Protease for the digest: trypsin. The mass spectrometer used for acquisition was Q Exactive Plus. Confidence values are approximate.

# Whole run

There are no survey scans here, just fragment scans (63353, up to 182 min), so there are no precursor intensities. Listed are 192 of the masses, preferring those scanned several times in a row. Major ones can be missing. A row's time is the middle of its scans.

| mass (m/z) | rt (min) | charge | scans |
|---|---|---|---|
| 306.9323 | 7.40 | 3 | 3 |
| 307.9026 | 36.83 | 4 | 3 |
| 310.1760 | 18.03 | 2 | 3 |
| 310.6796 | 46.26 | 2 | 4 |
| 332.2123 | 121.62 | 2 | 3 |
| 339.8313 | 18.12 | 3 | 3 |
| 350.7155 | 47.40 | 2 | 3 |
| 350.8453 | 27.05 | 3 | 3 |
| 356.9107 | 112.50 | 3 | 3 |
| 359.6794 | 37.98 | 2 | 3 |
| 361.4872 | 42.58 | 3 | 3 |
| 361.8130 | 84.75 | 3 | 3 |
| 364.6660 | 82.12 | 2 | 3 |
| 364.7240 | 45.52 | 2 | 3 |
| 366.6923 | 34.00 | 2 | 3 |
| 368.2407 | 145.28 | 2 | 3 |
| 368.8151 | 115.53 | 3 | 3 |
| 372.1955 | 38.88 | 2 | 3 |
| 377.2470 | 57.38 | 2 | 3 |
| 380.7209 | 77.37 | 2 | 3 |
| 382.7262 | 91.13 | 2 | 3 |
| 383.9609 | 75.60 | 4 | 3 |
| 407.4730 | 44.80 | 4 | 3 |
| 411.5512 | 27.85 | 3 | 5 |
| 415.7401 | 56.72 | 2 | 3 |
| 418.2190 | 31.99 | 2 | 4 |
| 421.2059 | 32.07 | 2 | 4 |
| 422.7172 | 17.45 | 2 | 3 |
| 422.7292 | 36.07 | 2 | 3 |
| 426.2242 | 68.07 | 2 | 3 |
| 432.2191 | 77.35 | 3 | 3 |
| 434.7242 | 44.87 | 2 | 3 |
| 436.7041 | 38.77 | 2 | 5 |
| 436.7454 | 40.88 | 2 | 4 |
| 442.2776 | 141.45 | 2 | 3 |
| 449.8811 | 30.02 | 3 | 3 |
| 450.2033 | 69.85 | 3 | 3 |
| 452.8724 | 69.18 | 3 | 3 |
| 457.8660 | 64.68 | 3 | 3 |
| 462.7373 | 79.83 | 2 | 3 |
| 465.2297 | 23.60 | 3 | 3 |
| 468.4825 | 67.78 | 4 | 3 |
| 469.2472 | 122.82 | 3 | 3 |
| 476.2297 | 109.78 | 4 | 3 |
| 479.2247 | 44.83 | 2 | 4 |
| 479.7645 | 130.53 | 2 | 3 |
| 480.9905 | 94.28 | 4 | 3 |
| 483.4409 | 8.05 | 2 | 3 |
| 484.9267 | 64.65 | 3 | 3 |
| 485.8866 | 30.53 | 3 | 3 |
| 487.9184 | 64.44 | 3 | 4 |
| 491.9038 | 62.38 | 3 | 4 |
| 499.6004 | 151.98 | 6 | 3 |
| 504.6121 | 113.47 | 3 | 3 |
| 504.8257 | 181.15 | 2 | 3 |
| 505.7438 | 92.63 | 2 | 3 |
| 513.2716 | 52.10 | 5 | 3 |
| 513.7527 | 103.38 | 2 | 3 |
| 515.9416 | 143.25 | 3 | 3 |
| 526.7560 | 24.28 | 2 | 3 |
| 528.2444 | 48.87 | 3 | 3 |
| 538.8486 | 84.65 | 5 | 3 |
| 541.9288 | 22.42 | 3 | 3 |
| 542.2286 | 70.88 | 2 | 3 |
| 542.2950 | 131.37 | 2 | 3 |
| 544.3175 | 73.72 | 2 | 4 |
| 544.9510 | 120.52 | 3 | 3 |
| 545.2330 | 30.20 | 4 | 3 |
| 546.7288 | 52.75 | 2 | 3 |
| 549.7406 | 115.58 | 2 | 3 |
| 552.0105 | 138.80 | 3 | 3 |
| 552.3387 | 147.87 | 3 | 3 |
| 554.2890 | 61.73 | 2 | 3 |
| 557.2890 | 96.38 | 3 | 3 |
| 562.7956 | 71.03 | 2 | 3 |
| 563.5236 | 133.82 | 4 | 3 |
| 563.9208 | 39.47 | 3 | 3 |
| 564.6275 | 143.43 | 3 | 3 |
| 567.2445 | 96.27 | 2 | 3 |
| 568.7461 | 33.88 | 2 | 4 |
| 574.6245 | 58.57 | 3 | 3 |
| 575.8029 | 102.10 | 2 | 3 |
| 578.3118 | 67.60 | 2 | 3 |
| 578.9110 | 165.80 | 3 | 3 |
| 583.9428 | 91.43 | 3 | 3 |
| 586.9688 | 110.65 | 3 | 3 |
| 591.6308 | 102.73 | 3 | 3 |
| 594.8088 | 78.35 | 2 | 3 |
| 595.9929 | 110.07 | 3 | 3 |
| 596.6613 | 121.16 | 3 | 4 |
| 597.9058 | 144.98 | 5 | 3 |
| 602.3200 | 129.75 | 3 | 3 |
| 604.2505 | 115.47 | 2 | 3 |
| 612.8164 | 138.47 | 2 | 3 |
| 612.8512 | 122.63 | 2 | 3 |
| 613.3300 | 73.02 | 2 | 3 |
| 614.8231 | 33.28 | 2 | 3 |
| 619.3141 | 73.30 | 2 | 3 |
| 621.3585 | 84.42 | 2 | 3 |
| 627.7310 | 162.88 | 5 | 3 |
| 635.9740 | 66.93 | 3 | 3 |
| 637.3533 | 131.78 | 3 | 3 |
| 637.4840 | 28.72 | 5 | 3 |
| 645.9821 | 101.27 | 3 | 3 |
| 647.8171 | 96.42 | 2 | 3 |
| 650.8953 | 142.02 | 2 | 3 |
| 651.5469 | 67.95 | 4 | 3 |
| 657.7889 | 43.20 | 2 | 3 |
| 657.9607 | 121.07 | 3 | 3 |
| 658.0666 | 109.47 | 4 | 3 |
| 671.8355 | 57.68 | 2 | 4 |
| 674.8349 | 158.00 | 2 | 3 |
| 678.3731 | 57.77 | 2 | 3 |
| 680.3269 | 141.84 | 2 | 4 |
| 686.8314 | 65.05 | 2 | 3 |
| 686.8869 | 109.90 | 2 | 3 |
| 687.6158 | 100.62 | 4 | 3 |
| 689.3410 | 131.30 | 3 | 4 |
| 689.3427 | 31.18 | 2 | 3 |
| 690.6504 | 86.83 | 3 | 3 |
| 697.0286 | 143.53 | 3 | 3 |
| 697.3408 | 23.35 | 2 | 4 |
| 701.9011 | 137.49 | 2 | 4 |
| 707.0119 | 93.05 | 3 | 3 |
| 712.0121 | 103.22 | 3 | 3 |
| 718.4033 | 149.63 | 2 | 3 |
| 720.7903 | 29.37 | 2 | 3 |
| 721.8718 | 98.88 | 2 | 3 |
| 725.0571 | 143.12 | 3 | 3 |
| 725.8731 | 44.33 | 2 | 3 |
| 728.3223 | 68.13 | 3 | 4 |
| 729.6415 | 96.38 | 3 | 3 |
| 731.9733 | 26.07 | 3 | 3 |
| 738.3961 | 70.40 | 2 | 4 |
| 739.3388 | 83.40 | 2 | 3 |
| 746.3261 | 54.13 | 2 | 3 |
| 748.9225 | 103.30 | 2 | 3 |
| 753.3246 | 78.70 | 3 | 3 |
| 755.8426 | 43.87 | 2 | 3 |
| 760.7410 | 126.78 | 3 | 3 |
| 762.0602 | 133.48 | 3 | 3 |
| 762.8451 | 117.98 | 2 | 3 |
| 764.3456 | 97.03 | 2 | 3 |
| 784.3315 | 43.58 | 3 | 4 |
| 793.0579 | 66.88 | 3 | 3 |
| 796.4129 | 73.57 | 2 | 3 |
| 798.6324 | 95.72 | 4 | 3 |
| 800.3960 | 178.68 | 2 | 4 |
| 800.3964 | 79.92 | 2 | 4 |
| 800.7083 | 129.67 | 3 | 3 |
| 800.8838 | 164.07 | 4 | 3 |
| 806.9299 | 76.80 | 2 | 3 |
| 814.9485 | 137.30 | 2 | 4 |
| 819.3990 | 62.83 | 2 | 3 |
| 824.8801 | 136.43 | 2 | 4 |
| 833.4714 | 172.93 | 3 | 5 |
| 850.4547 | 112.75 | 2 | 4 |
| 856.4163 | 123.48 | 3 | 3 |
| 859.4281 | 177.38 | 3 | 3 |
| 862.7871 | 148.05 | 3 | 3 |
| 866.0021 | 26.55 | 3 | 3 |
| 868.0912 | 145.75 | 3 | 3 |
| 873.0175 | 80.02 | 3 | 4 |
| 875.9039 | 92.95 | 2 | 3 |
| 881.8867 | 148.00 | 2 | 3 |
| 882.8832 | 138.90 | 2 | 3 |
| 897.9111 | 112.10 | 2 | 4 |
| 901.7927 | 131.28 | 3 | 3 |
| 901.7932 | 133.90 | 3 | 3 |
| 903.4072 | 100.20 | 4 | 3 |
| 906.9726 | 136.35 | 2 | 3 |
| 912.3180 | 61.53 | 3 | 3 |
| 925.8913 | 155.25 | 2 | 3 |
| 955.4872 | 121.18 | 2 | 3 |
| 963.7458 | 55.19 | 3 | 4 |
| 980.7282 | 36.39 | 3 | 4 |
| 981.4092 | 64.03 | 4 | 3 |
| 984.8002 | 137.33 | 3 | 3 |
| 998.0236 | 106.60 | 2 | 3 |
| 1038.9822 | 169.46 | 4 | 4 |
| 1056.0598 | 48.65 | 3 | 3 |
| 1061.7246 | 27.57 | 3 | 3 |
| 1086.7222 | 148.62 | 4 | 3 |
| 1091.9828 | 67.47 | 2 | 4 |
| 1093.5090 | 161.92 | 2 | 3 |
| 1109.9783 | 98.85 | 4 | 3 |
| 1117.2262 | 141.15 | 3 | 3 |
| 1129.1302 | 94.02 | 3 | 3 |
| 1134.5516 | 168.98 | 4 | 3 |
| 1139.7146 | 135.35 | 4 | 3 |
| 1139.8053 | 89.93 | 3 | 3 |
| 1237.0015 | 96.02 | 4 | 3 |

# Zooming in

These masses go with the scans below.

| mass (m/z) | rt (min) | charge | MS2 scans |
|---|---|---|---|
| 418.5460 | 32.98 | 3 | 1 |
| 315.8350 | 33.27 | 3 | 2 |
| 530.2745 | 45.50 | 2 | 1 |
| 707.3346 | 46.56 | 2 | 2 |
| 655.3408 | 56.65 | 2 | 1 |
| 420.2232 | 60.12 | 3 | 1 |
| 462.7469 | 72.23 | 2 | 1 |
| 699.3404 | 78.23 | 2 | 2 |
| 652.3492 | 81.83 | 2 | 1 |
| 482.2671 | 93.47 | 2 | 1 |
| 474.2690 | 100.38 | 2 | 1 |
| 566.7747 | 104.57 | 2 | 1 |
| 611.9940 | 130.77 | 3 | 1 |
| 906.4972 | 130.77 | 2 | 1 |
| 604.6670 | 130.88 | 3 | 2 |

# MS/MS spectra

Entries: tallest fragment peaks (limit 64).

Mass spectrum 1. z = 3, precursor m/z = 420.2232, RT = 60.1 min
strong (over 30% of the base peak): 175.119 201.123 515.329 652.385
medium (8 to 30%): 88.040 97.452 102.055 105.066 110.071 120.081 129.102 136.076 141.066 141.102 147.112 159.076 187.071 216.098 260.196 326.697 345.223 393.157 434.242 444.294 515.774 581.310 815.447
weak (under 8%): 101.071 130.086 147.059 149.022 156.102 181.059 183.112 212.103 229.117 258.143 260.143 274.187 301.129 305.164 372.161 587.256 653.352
Sequence: DLSQYHAVAVR
Assignment confidence: 0.99
Peak annotations:
| m/z | ion |
|---|---|
| 201.123 | a2+ |
| 515.329 | y5+ |
| 175.119 | y1+ |
| 652.385 | y6+ |
| 815.447 | y7+ |
| 110.071 | imm(H) |
| 216.098 | int SQ |
| 444.294 | y4+ |
| 136.076 | imm(Y) |
| 515.774 | y9++ |
| 326.697 | y6++ |
| 345.223 | y3+ |
| 88.040 | a1+ |
| 229.117 | b2+ |
| 301.129 | int YH |
| 274.187 | y2+ |
| 101.071 | imm(Q) |

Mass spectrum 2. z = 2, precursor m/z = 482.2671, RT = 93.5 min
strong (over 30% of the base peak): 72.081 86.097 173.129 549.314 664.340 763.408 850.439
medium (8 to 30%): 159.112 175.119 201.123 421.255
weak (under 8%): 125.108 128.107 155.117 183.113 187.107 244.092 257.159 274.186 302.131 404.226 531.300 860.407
Sequence: LSVDQFVR
Assignment confidence: 0.99
Peak annotations:
| m/z | ion |
|---|---|
| 86.097 | imm(L/I) |
| 850.439 | y7+ |
| 664.340 | y5+ |
| 763.408 | y6+ |
| 72.081 | imm(V) |
| 549.314 | y4+ |
| 173.129 | a2+ |
| 201.123 | b2+ |
| 175.119 | y1+ |
| 159.112 | int SV-CO |
| 421.255 | y3+ |
| 274.186 | y2+ |
| 244.092 | int DQ |
| 183.113 | b2-H2O+ |
| 187.107 | int SV |
| 404.226 | y3-NH3+ |
| 531.300 | y4-H2O+ |
| 257.159 | y2-NH3+ |

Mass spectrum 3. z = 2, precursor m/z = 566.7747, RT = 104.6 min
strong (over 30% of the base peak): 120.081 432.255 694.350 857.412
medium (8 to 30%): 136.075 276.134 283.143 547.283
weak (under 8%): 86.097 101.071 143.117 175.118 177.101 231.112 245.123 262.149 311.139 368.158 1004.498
Sequence: AGFYFDGISR
Assignment confidence: 0.99
Peak annotations:
| m/z | ion |
|---|---|
| 120.081 | imm(F) |
| 694.350 | y6+ |
| 857.412 | y7+ |
| 432.255 | y4+ |
| 136.075 | imm(Y) |
| 547.283 | y5+ |
| 283.143 | int FY-CO |
| 276.134 | b3+ |
| 86.097 | imm(L/I) |
| 262.149 | y2+ |
| 175.118 | y1+ |
| 311.139 | int FY |
| 368.158 | int GFY |
| 245.123 | y2-NH3+ |
| 101.071 | a2+ |

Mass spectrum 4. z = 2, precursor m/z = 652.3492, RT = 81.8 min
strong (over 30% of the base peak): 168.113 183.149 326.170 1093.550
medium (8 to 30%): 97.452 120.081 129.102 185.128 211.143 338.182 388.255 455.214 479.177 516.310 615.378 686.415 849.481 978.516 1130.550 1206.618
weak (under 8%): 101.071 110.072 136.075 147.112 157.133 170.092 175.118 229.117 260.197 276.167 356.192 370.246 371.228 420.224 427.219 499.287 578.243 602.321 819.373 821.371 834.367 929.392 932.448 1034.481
Sequence: PIDEYAVQQLK
Assignment confidence: 0.99
Peak annotations:
| m/z | ion |
|---|---|
| 183.149 | a2+ |
| 1093.550 | y9+ |
| 326.170 | b3+ |
| 686.415 | y6+ |
| 978.516 | y8+ |
| 516.310 | y4+ |
| 849.481 | y7+ |
| 479.177 | int DEYA |
| 129.102 | y1-H2O+ |
| 455.214 | b4+ |
| 211.143 | b2+ |
| 615.378 | y5+ |
| 388.255 | y3+ |
| 1206.618 | y10+ |
| 370.246 | y3-H2O+ |
| 136.075 | imm(Y) |
| 101.071 | imm(Q) |
| 147.112 | y1+ |
| 260.197 | y2+ |
| 427.219 | a4+ |
| 499.287 | y4-NH3+ |
| 356.192 | int VQQ |
| 371.228 | y3-NH3+ |
| 229.117 | int ID |

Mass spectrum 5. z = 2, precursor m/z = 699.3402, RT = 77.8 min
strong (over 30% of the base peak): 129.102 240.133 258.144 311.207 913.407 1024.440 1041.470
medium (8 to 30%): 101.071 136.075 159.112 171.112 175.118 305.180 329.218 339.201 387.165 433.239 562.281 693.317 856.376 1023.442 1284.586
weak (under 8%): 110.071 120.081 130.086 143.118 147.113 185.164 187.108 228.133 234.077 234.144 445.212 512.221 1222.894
Sequence: LGSVQGYMEQASK
Assignment confidence: 0.99
Peak annotations:
| m/z | ion |
|---|---|
| 913.407 | y8+ |
| 1024.440 | y9-NH3+ |
| 258.144 | b3+ |
| 240.133 | b3-H2O+ |
| 1041.470 | y9+ |
| 129.102 | y1-H2O+ |
| 159.112 | int SV-CO |
| 171.112 | b2+ |
| 693.317 | y6+ |
| 562.281 | y5+ |
| 339.201 | b4-H2O+ |
| 305.180 | y3+ |
| 101.071 | imm(Q) |
| 136.075 | imm(Y) |
| 433.239 | y4+ |
| 1284.586 | y12+ |
| 234.144 | y2+ |
| 228.133 | int VQ |
| 147.113 | y1+ |
| 143.118 | a2+ |
| 187.108 | int SV |
| 130.086 | y1-NH3+ |

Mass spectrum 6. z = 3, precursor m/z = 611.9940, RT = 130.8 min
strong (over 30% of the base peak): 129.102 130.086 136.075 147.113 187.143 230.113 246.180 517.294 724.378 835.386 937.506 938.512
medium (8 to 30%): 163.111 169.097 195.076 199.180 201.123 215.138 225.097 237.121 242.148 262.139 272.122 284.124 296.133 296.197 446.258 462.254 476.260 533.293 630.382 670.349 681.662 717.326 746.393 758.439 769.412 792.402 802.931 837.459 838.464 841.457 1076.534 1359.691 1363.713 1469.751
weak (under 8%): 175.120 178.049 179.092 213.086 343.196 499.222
Sequence: TQIQNIDIQQLAAEVK plus a sodium ion in place of a proton (+21.982 Da), site not determined
Assignment confidence: 0.90
Peak annotations:
| m/z | ion |
|---|---|
| 230.113 | b2+ |
| 246.180 | y2+ |
| 147.113 | y1+ |
| 835.386 | b7+ |
| 129.102 | y1-H2O+ |
| 130.086 | y1-NH3+ |
| 517.294 | y5+ |
| 630.382 | y6+ |
| 1363.713 | y12+ |
| 802.931 | y14++ |
| 272.122 | int AAE |
| 758.439 | y7+ |
| 1076.534 | b9+ |
| 446.258 | y4+ |
| 746.393 | y13++ |
| 343.196 | b3+ |
| 213.086 | b2-NH3+ |

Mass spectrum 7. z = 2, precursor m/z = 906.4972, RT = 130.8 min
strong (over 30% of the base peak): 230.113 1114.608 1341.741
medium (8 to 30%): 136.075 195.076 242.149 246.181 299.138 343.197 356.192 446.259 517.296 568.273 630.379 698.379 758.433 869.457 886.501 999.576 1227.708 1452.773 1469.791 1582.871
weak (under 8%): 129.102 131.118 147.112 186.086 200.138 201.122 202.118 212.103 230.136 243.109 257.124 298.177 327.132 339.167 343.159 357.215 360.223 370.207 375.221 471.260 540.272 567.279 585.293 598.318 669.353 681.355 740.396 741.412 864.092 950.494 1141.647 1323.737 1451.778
Compared with scan 6, this peptide measures about 21.98 Da lighter. The peaks in common include that scan's b2+, b3+, y1+, y2+, y4+, y5+, y6+ and y7+. Moved by the same mass: that scan's y12+ to 1341.741.
Sequence: TQIQNIDIQQLAAEVK
Assignment confidence: 0.99
Peak annotations:
| m/z | ion |
|---|---|
| 230.113 | b2+ |
| 1114.608 | y10+ |
| 1341.741 | y12+ |
| 343.197 | b3+ |
| 517.296 | y5+ |
| 1227.708 | y11+ |
| 1469.791 | y13+ |
| 999.576 | y9+ |
| 446.259 | y4+ |
| 242.149 | int QI |
| 1582.871 | y14+ |
| 886.501 | y8+ |
| 1452.773 | y13-NH3+ |
| 758.433 | y7+ |
| 246.181 | y2+ |
| 356.192 | int IQN |
| 869.457 | y8-NH3+ |
| 630.379 | y6+ |
| 698.379 | b6+ |
| 568.273 | b5-NH3+ |
| 370.207 | int QIQ |
| 147.112 | y1+ |
| 1451.778 | y13-H2O+ |
| 243.109 | int QN |
| 567.279 | b5-H2O+ |
| 681.355 | b6-NH3+ |
| 257.124 | int QQ |
| 585.293 | b5+ |
| 357.215 | y3-H2O+ |
| 741.412 | y7-NH3+ |
| 202.118 | a2+ |
| 375.221 | y3+ |
| 343.159 | int NID |
| 1323.737 | y12-H2O+ |
| 212.103 | b2-H2O+ |
| 471.260 | b4+ |
| 129.102 | y1-H2O+ |

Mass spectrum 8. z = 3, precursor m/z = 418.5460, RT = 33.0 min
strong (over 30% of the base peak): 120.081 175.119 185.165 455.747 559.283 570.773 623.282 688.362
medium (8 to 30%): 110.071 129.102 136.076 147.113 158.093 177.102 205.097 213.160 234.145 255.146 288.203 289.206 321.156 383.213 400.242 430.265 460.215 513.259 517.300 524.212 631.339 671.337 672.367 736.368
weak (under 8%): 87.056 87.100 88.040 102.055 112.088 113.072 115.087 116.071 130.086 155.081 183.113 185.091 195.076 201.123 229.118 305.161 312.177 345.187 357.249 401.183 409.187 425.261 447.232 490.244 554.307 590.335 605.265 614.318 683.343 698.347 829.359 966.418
Sequence: IDDAREELHR
Assignment confidence: 0.99
Peak annotations:
| m/z | ion |
|---|---|
| 175.119 | y1+ |
| 455.747 | y7++ |
| 570.773 | y9++ |
| 513.259 | y8++ |
| 158.093 | y1-NH3+ |
| 110.071 | imm(H) |
| 201.123 | a2+ |
| 88.040 | imm(D) |
| 683.343 | y5+ |
| 112.088 | imm(R-NH3) |
| 425.261 | y3+ |
| 829.359 | b7+ |
| 102.055 | imm(E) |
| 447.232 | y7-NH3++ |
| 312.177 | y2+ |
| 229.118 | b2+ |
| 554.307 | y4+ |

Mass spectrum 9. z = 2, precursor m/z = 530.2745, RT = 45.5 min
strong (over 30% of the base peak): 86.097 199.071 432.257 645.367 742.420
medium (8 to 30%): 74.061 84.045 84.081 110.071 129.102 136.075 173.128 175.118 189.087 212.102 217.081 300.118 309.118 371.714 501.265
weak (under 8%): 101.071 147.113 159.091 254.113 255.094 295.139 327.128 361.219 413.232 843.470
Sequence: DTTPNVASVR
Assignment confidence: 0.99
Peak annotations:
| m/z | ion |
|---|---|
| 742.420 | y7+ |
| 432.257 | y4+ |
| 645.367 | y6+ |
| 199.071 | b2-H2O+ |
| 74.061 | imm(T) |
| 212.102 | int PN |
| 300.118 | b3-H2O+ |
| 175.118 | y1+ |
| 189.087 | a2+ |
| 371.714 | y7++ |
| 217.081 | b2+ |
| 843.470 | y8+ |
| 361.219 | y3+ |
| 413.232 | y8-H2O++ |

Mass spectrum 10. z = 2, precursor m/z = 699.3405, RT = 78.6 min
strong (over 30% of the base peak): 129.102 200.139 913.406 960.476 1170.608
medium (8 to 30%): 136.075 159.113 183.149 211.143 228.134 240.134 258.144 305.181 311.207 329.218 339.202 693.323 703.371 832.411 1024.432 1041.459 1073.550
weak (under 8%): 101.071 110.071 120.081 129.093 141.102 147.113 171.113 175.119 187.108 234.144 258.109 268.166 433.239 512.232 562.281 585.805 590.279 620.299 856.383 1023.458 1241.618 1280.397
The same precursor as scan 5. Recurring here: that scan's y1+, y2+, y3+, y4+, y5+, y6+, y8+ and y9+.
Sequence: LGSVQGYMEQASK
Assignment confidence: 0.99
Peak annotations:
| m/z | ion |
|---|---|
| 129.102 | y1-H2O+ |
| 913.406 | y8+ |
| 1024.432 | y9-NH3+ |
| 1041.459 | y9+ |
| 258.144 | b3+ |
| 240.134 | b3-H2O+ |
| 693.323 | y6+ |
| 136.075 | imm(Y) |
| 339.202 | b4-H2O+ |
| 305.181 | y3+ |
| 171.113 | b2+ |
| 856.383 | y7+ |
| 562.281 | y5+ |
| 512.232 | y9-H2O++ |
| 1023.458 | y9-H2O+ |
| 101.071 | imm(Q) |
| 147.113 | y1+ |
| 433.239 | y4+ |
| 234.144 | y2+ |

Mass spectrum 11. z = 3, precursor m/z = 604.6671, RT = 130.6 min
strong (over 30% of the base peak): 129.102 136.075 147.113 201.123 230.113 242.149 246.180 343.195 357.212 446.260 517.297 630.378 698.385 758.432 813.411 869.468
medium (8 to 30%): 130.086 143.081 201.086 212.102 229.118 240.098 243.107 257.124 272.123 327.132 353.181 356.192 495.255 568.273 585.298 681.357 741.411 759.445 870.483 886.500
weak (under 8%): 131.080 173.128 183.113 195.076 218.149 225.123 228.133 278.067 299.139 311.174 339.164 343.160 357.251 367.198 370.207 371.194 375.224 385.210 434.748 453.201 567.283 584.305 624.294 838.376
The same neutral mass as scan 7, in a different charge state and at about the same time. The peaks in common include that scan's y1+, y2+, y3+, y4+, y5+, y6+, y7+ and y8+.
Sequence: TQIQNIDIQQLAAEVK
Assignment confidence: 0.99
Peak annotations:
| m/z | ion |
|---|---|
| 230.113 | b2+ |
| 517.297 | y5+ |
| 630.378 | y6+ |
| 246.180 | y2+ |
| 813.411 | b7+ |
| 242.149 | int QI |
| 758.432 | y7+ |
| 343.195 | b3+ |
| 698.385 | b6+ |
| 147.113 | y1+ |
| 201.123 | int ID-CO |
| 446.260 | y4+ |
| 357.212 | y3-H2O+ |
| 129.102 | y1-H2O+ |
| 869.468 | y8-NH3+ |
| 741.411 | y7-NH3+ |
| 356.192 | int IQN |
| 585.298 | b5+ |
| 229.118 | int ID |
| 886.500 | y8+ |
| 257.124 | int QQ |
| 272.123 | int AAE |
| 681.357 | b6-NH3+ |
| 201.086 | int AE |
| 568.273 | b5-NH3+ |
| 130.086 | y1-NH3+ |
| 212.102 | b2-H2O+ |
| 243.107 | int QN |
| 143.081 | int AA |
| 228.133 | int NI |
| 370.207 | int QIQ |
| 343.160 | int NID |
| 434.748 | y8-H2O++ |
| 567.283 | b5-H2O+ |
| 371.194 | int AAEV |
| 375.224 | y3+ |
| 385.210 | int LAAE |

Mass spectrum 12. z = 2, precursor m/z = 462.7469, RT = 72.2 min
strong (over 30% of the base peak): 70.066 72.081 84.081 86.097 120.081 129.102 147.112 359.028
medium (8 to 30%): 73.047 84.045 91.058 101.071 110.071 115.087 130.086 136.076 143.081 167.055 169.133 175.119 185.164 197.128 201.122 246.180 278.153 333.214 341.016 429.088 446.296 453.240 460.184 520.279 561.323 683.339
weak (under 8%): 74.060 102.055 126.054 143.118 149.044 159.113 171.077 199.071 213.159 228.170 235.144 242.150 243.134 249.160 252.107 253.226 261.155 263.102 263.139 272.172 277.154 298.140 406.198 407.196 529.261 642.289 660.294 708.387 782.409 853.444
Sequence: AAVYLEMK
Assignment confidence: 0.99
Peak annotations:
| m/z | ion |
|---|---|
| 72.081 | imm(V) |
| 86.097 | imm(L/I) |
| 129.102 | y1-H2O+ |
| 147.112 | y1+ |
| 84.081 | imm(K-NH3) |
| 115.087 | a2+ |
| 130.086 | y1-NH3+ |
| 683.339 | y5+ |
| 136.076 | imm(Y) |
| 278.153 | y2+ |
| 143.081 | b2+ |
| 84.045 | imm(E-H2O) |
| 520.279 | y4+ |
| 406.198 | int YLE |
| 102.055 | imm(E) |
| 407.196 | y3+ |
| 782.409 | y6+ |
| 242.150 | b3+ |
| 853.444 | y7+ |

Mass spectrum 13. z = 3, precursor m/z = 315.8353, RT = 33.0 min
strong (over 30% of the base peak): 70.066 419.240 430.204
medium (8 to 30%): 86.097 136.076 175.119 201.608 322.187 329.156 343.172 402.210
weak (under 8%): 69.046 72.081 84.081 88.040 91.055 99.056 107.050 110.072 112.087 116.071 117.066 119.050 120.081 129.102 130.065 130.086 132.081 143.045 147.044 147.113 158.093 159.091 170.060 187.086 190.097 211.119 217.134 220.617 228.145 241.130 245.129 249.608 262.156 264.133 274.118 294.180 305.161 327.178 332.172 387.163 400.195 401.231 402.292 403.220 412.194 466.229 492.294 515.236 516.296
Sequence: ARDSPPFR
Assignment confidence: 0.99
Peak annotations:
| m/z | ion |
|---|---|
| 70.066 | imm(P) |
| 419.240 | y3+ |
| 430.204 | b4+ |
| 402.210 | y3-NH3+ |
| 175.119 | y1+ |
| 322.187 | y2+ |
| 343.172 | b3+ |
| 201.608 | y3-NH3++ |
| 120.081 | imm(F) |
| 412.194 | b4-H2O+ |
| 217.134 | int PF-CO |
| 211.119 | b2-NH3+ |
| 305.161 | y2-NH3+ |
| 158.093 | y1-NH3+ |
| 88.040 | imm(D) |
| 228.145 | b2+ |
| 516.296 | y4+ |
| 112.087 | imm(R-NH3) |
| 245.129 | int PF |
| 401.231 | y3-H2O+ |
| 264.133 | b5++ |

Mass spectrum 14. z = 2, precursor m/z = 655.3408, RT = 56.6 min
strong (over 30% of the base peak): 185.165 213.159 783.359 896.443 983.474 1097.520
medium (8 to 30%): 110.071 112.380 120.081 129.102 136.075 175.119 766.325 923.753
Sequence: VINSIQTSEYR
Assignment confidence: 0.99
Peak annotations:
| m/z | ion |
|---|---|
| 1097.520 | y9+ |
| 185.165 | a2+ |
| 783.359 | y6+ |
| 983.474 | y8+ |
| 896.443 | y7+ |
| 213.159 | b2+ |
| 136.075 | imm(Y) |
| 175.119 | y1+ |

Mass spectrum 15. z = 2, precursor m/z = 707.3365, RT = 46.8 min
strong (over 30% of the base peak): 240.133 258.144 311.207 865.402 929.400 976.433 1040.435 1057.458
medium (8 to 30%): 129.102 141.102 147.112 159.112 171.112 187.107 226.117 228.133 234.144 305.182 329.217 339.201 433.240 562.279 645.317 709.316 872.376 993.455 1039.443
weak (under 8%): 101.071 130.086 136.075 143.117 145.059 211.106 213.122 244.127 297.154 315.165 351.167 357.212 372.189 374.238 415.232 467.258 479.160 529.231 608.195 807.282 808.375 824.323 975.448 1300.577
Compared with scan 10, the neutral mass is about 15.99 Da heavier. The peaks in common include scan 10's b2+, b3+, y1+, y2+, y3+, y4+ and y5+. Moved by the same mass: that scan's y6+ to 709.316, y7+ to 872.376, y8+ to 929.400, y9+ to 1057.458.
Sequence: LGSVQGYM[Oxidation]EQASK
Assignment confidence: 0.99
Peak annotations:
| m/z | ion |
|---|---|
| 929.400 | y8+ |
| 240.133 | b3-H2O+ |
| 258.144 | b3+ |
| 865.402 | y8-CH4SO+ |
| 1040.435 | y9-NH3+ |
| 1057.458 | y9+ |
| 171.112 | b2+ |
| 159.112 | int SV-CO |
| 709.316 | y6+ |
| 305.182 | y3+ |
| 234.144 | y2+ |
| 993.455 | y9-CH4SO+ |
| 329.217 | a4+ |
| 339.201 | b4-H2O+ |
| 872.376 | y7+ |
| 433.240 | y4+ |
| 562.279 | y5+ |
| 226.117 | int GSV-H2O |
| 228.133 | int VQ |
| 187.107 | int SV |
| 129.102 | y1-H2O+ |
| 147.112 | y1+ |
| 1039.443 | y9-H2O+ |
| 645.317 | y6-CH4SO+ |
| 244.127 | int GSV |
| 357.212 | b4+ |
| 808.375 | y7-CH4SO+ |
| 130.086 | y1-NH3+ |
| 529.231 | y9++ |
| 297.154 | int SVQ-H2O |
| 1300.577 | y12+ |
| 145.059 | int GS |
| 415.232 | y4-H2O+ |
| 315.165 | int SVQ |
| 372.189 | int GSVQ |
| 136.075 | imm(Y) |
| 143.117 | a2+ |
| 101.071 | imm(Q) |
| 467.258 | b5-H2O+ |

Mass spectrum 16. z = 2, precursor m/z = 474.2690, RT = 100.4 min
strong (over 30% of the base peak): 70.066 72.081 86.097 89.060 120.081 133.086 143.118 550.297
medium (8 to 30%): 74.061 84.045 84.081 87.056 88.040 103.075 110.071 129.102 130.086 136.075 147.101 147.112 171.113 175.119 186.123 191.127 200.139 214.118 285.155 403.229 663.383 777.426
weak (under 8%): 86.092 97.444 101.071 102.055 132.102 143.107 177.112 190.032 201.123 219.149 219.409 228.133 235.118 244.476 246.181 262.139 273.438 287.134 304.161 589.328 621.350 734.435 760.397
Sequence: GLNIFVER
Assignment confidence: 0.99
Peak annotations:
| m/z | ion |
|---|---|
| 86.097 | imm(L/I) |
| 143.118 | a2+ |
| 550.297 | y4+ |
| 120.081 | imm(F) |
| 72.081 | imm(V) |
| 175.119 | y1+ |
| 777.426 | y6+ |
| 87.056 | imm(N) |
| 200.139 | int LN-CO |
| 663.383 | y5+ |
| 403.229 | y3+ |
| 171.113 | b2+ |
| 285.155 | b3+ |
| 84.045 | imm(E-H2O) |
| 760.397 | y6-NH3+ |
| 102.055 | imm(E) |
| 304.161 | y2+ |
| 287.134 | y2-NH3+ |
| 228.133 | int LN |

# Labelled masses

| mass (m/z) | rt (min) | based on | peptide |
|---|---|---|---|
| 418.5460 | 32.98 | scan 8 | IDDAREELHR |
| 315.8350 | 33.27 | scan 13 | ARDSPPFR |
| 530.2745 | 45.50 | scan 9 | DTTPNVASVR |
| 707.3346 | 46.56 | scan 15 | LGSVQGYM[Oxidation]EQASK |
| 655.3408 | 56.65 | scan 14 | VINSIQTSEYR |
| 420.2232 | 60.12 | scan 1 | DLSQYHAVAVR |
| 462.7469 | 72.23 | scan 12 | AAVYLEMK |
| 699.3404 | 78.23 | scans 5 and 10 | LGSVQGYMEQASK |
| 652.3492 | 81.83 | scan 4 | PIDEYAVQQLK |
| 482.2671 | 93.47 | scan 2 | LSVDQFVR |
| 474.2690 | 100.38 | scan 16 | GLNIFVER |
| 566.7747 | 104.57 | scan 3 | AGFYFDGISR |
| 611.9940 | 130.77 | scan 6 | TQIQNIDIQQLAAEVK with a sodium ion in place of a proton (+21.982 Da) (unlocalised) |
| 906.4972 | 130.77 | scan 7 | TQIQNIDIQQLAAEVK |
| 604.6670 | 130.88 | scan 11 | TQIQNIDIQQLAAEVK |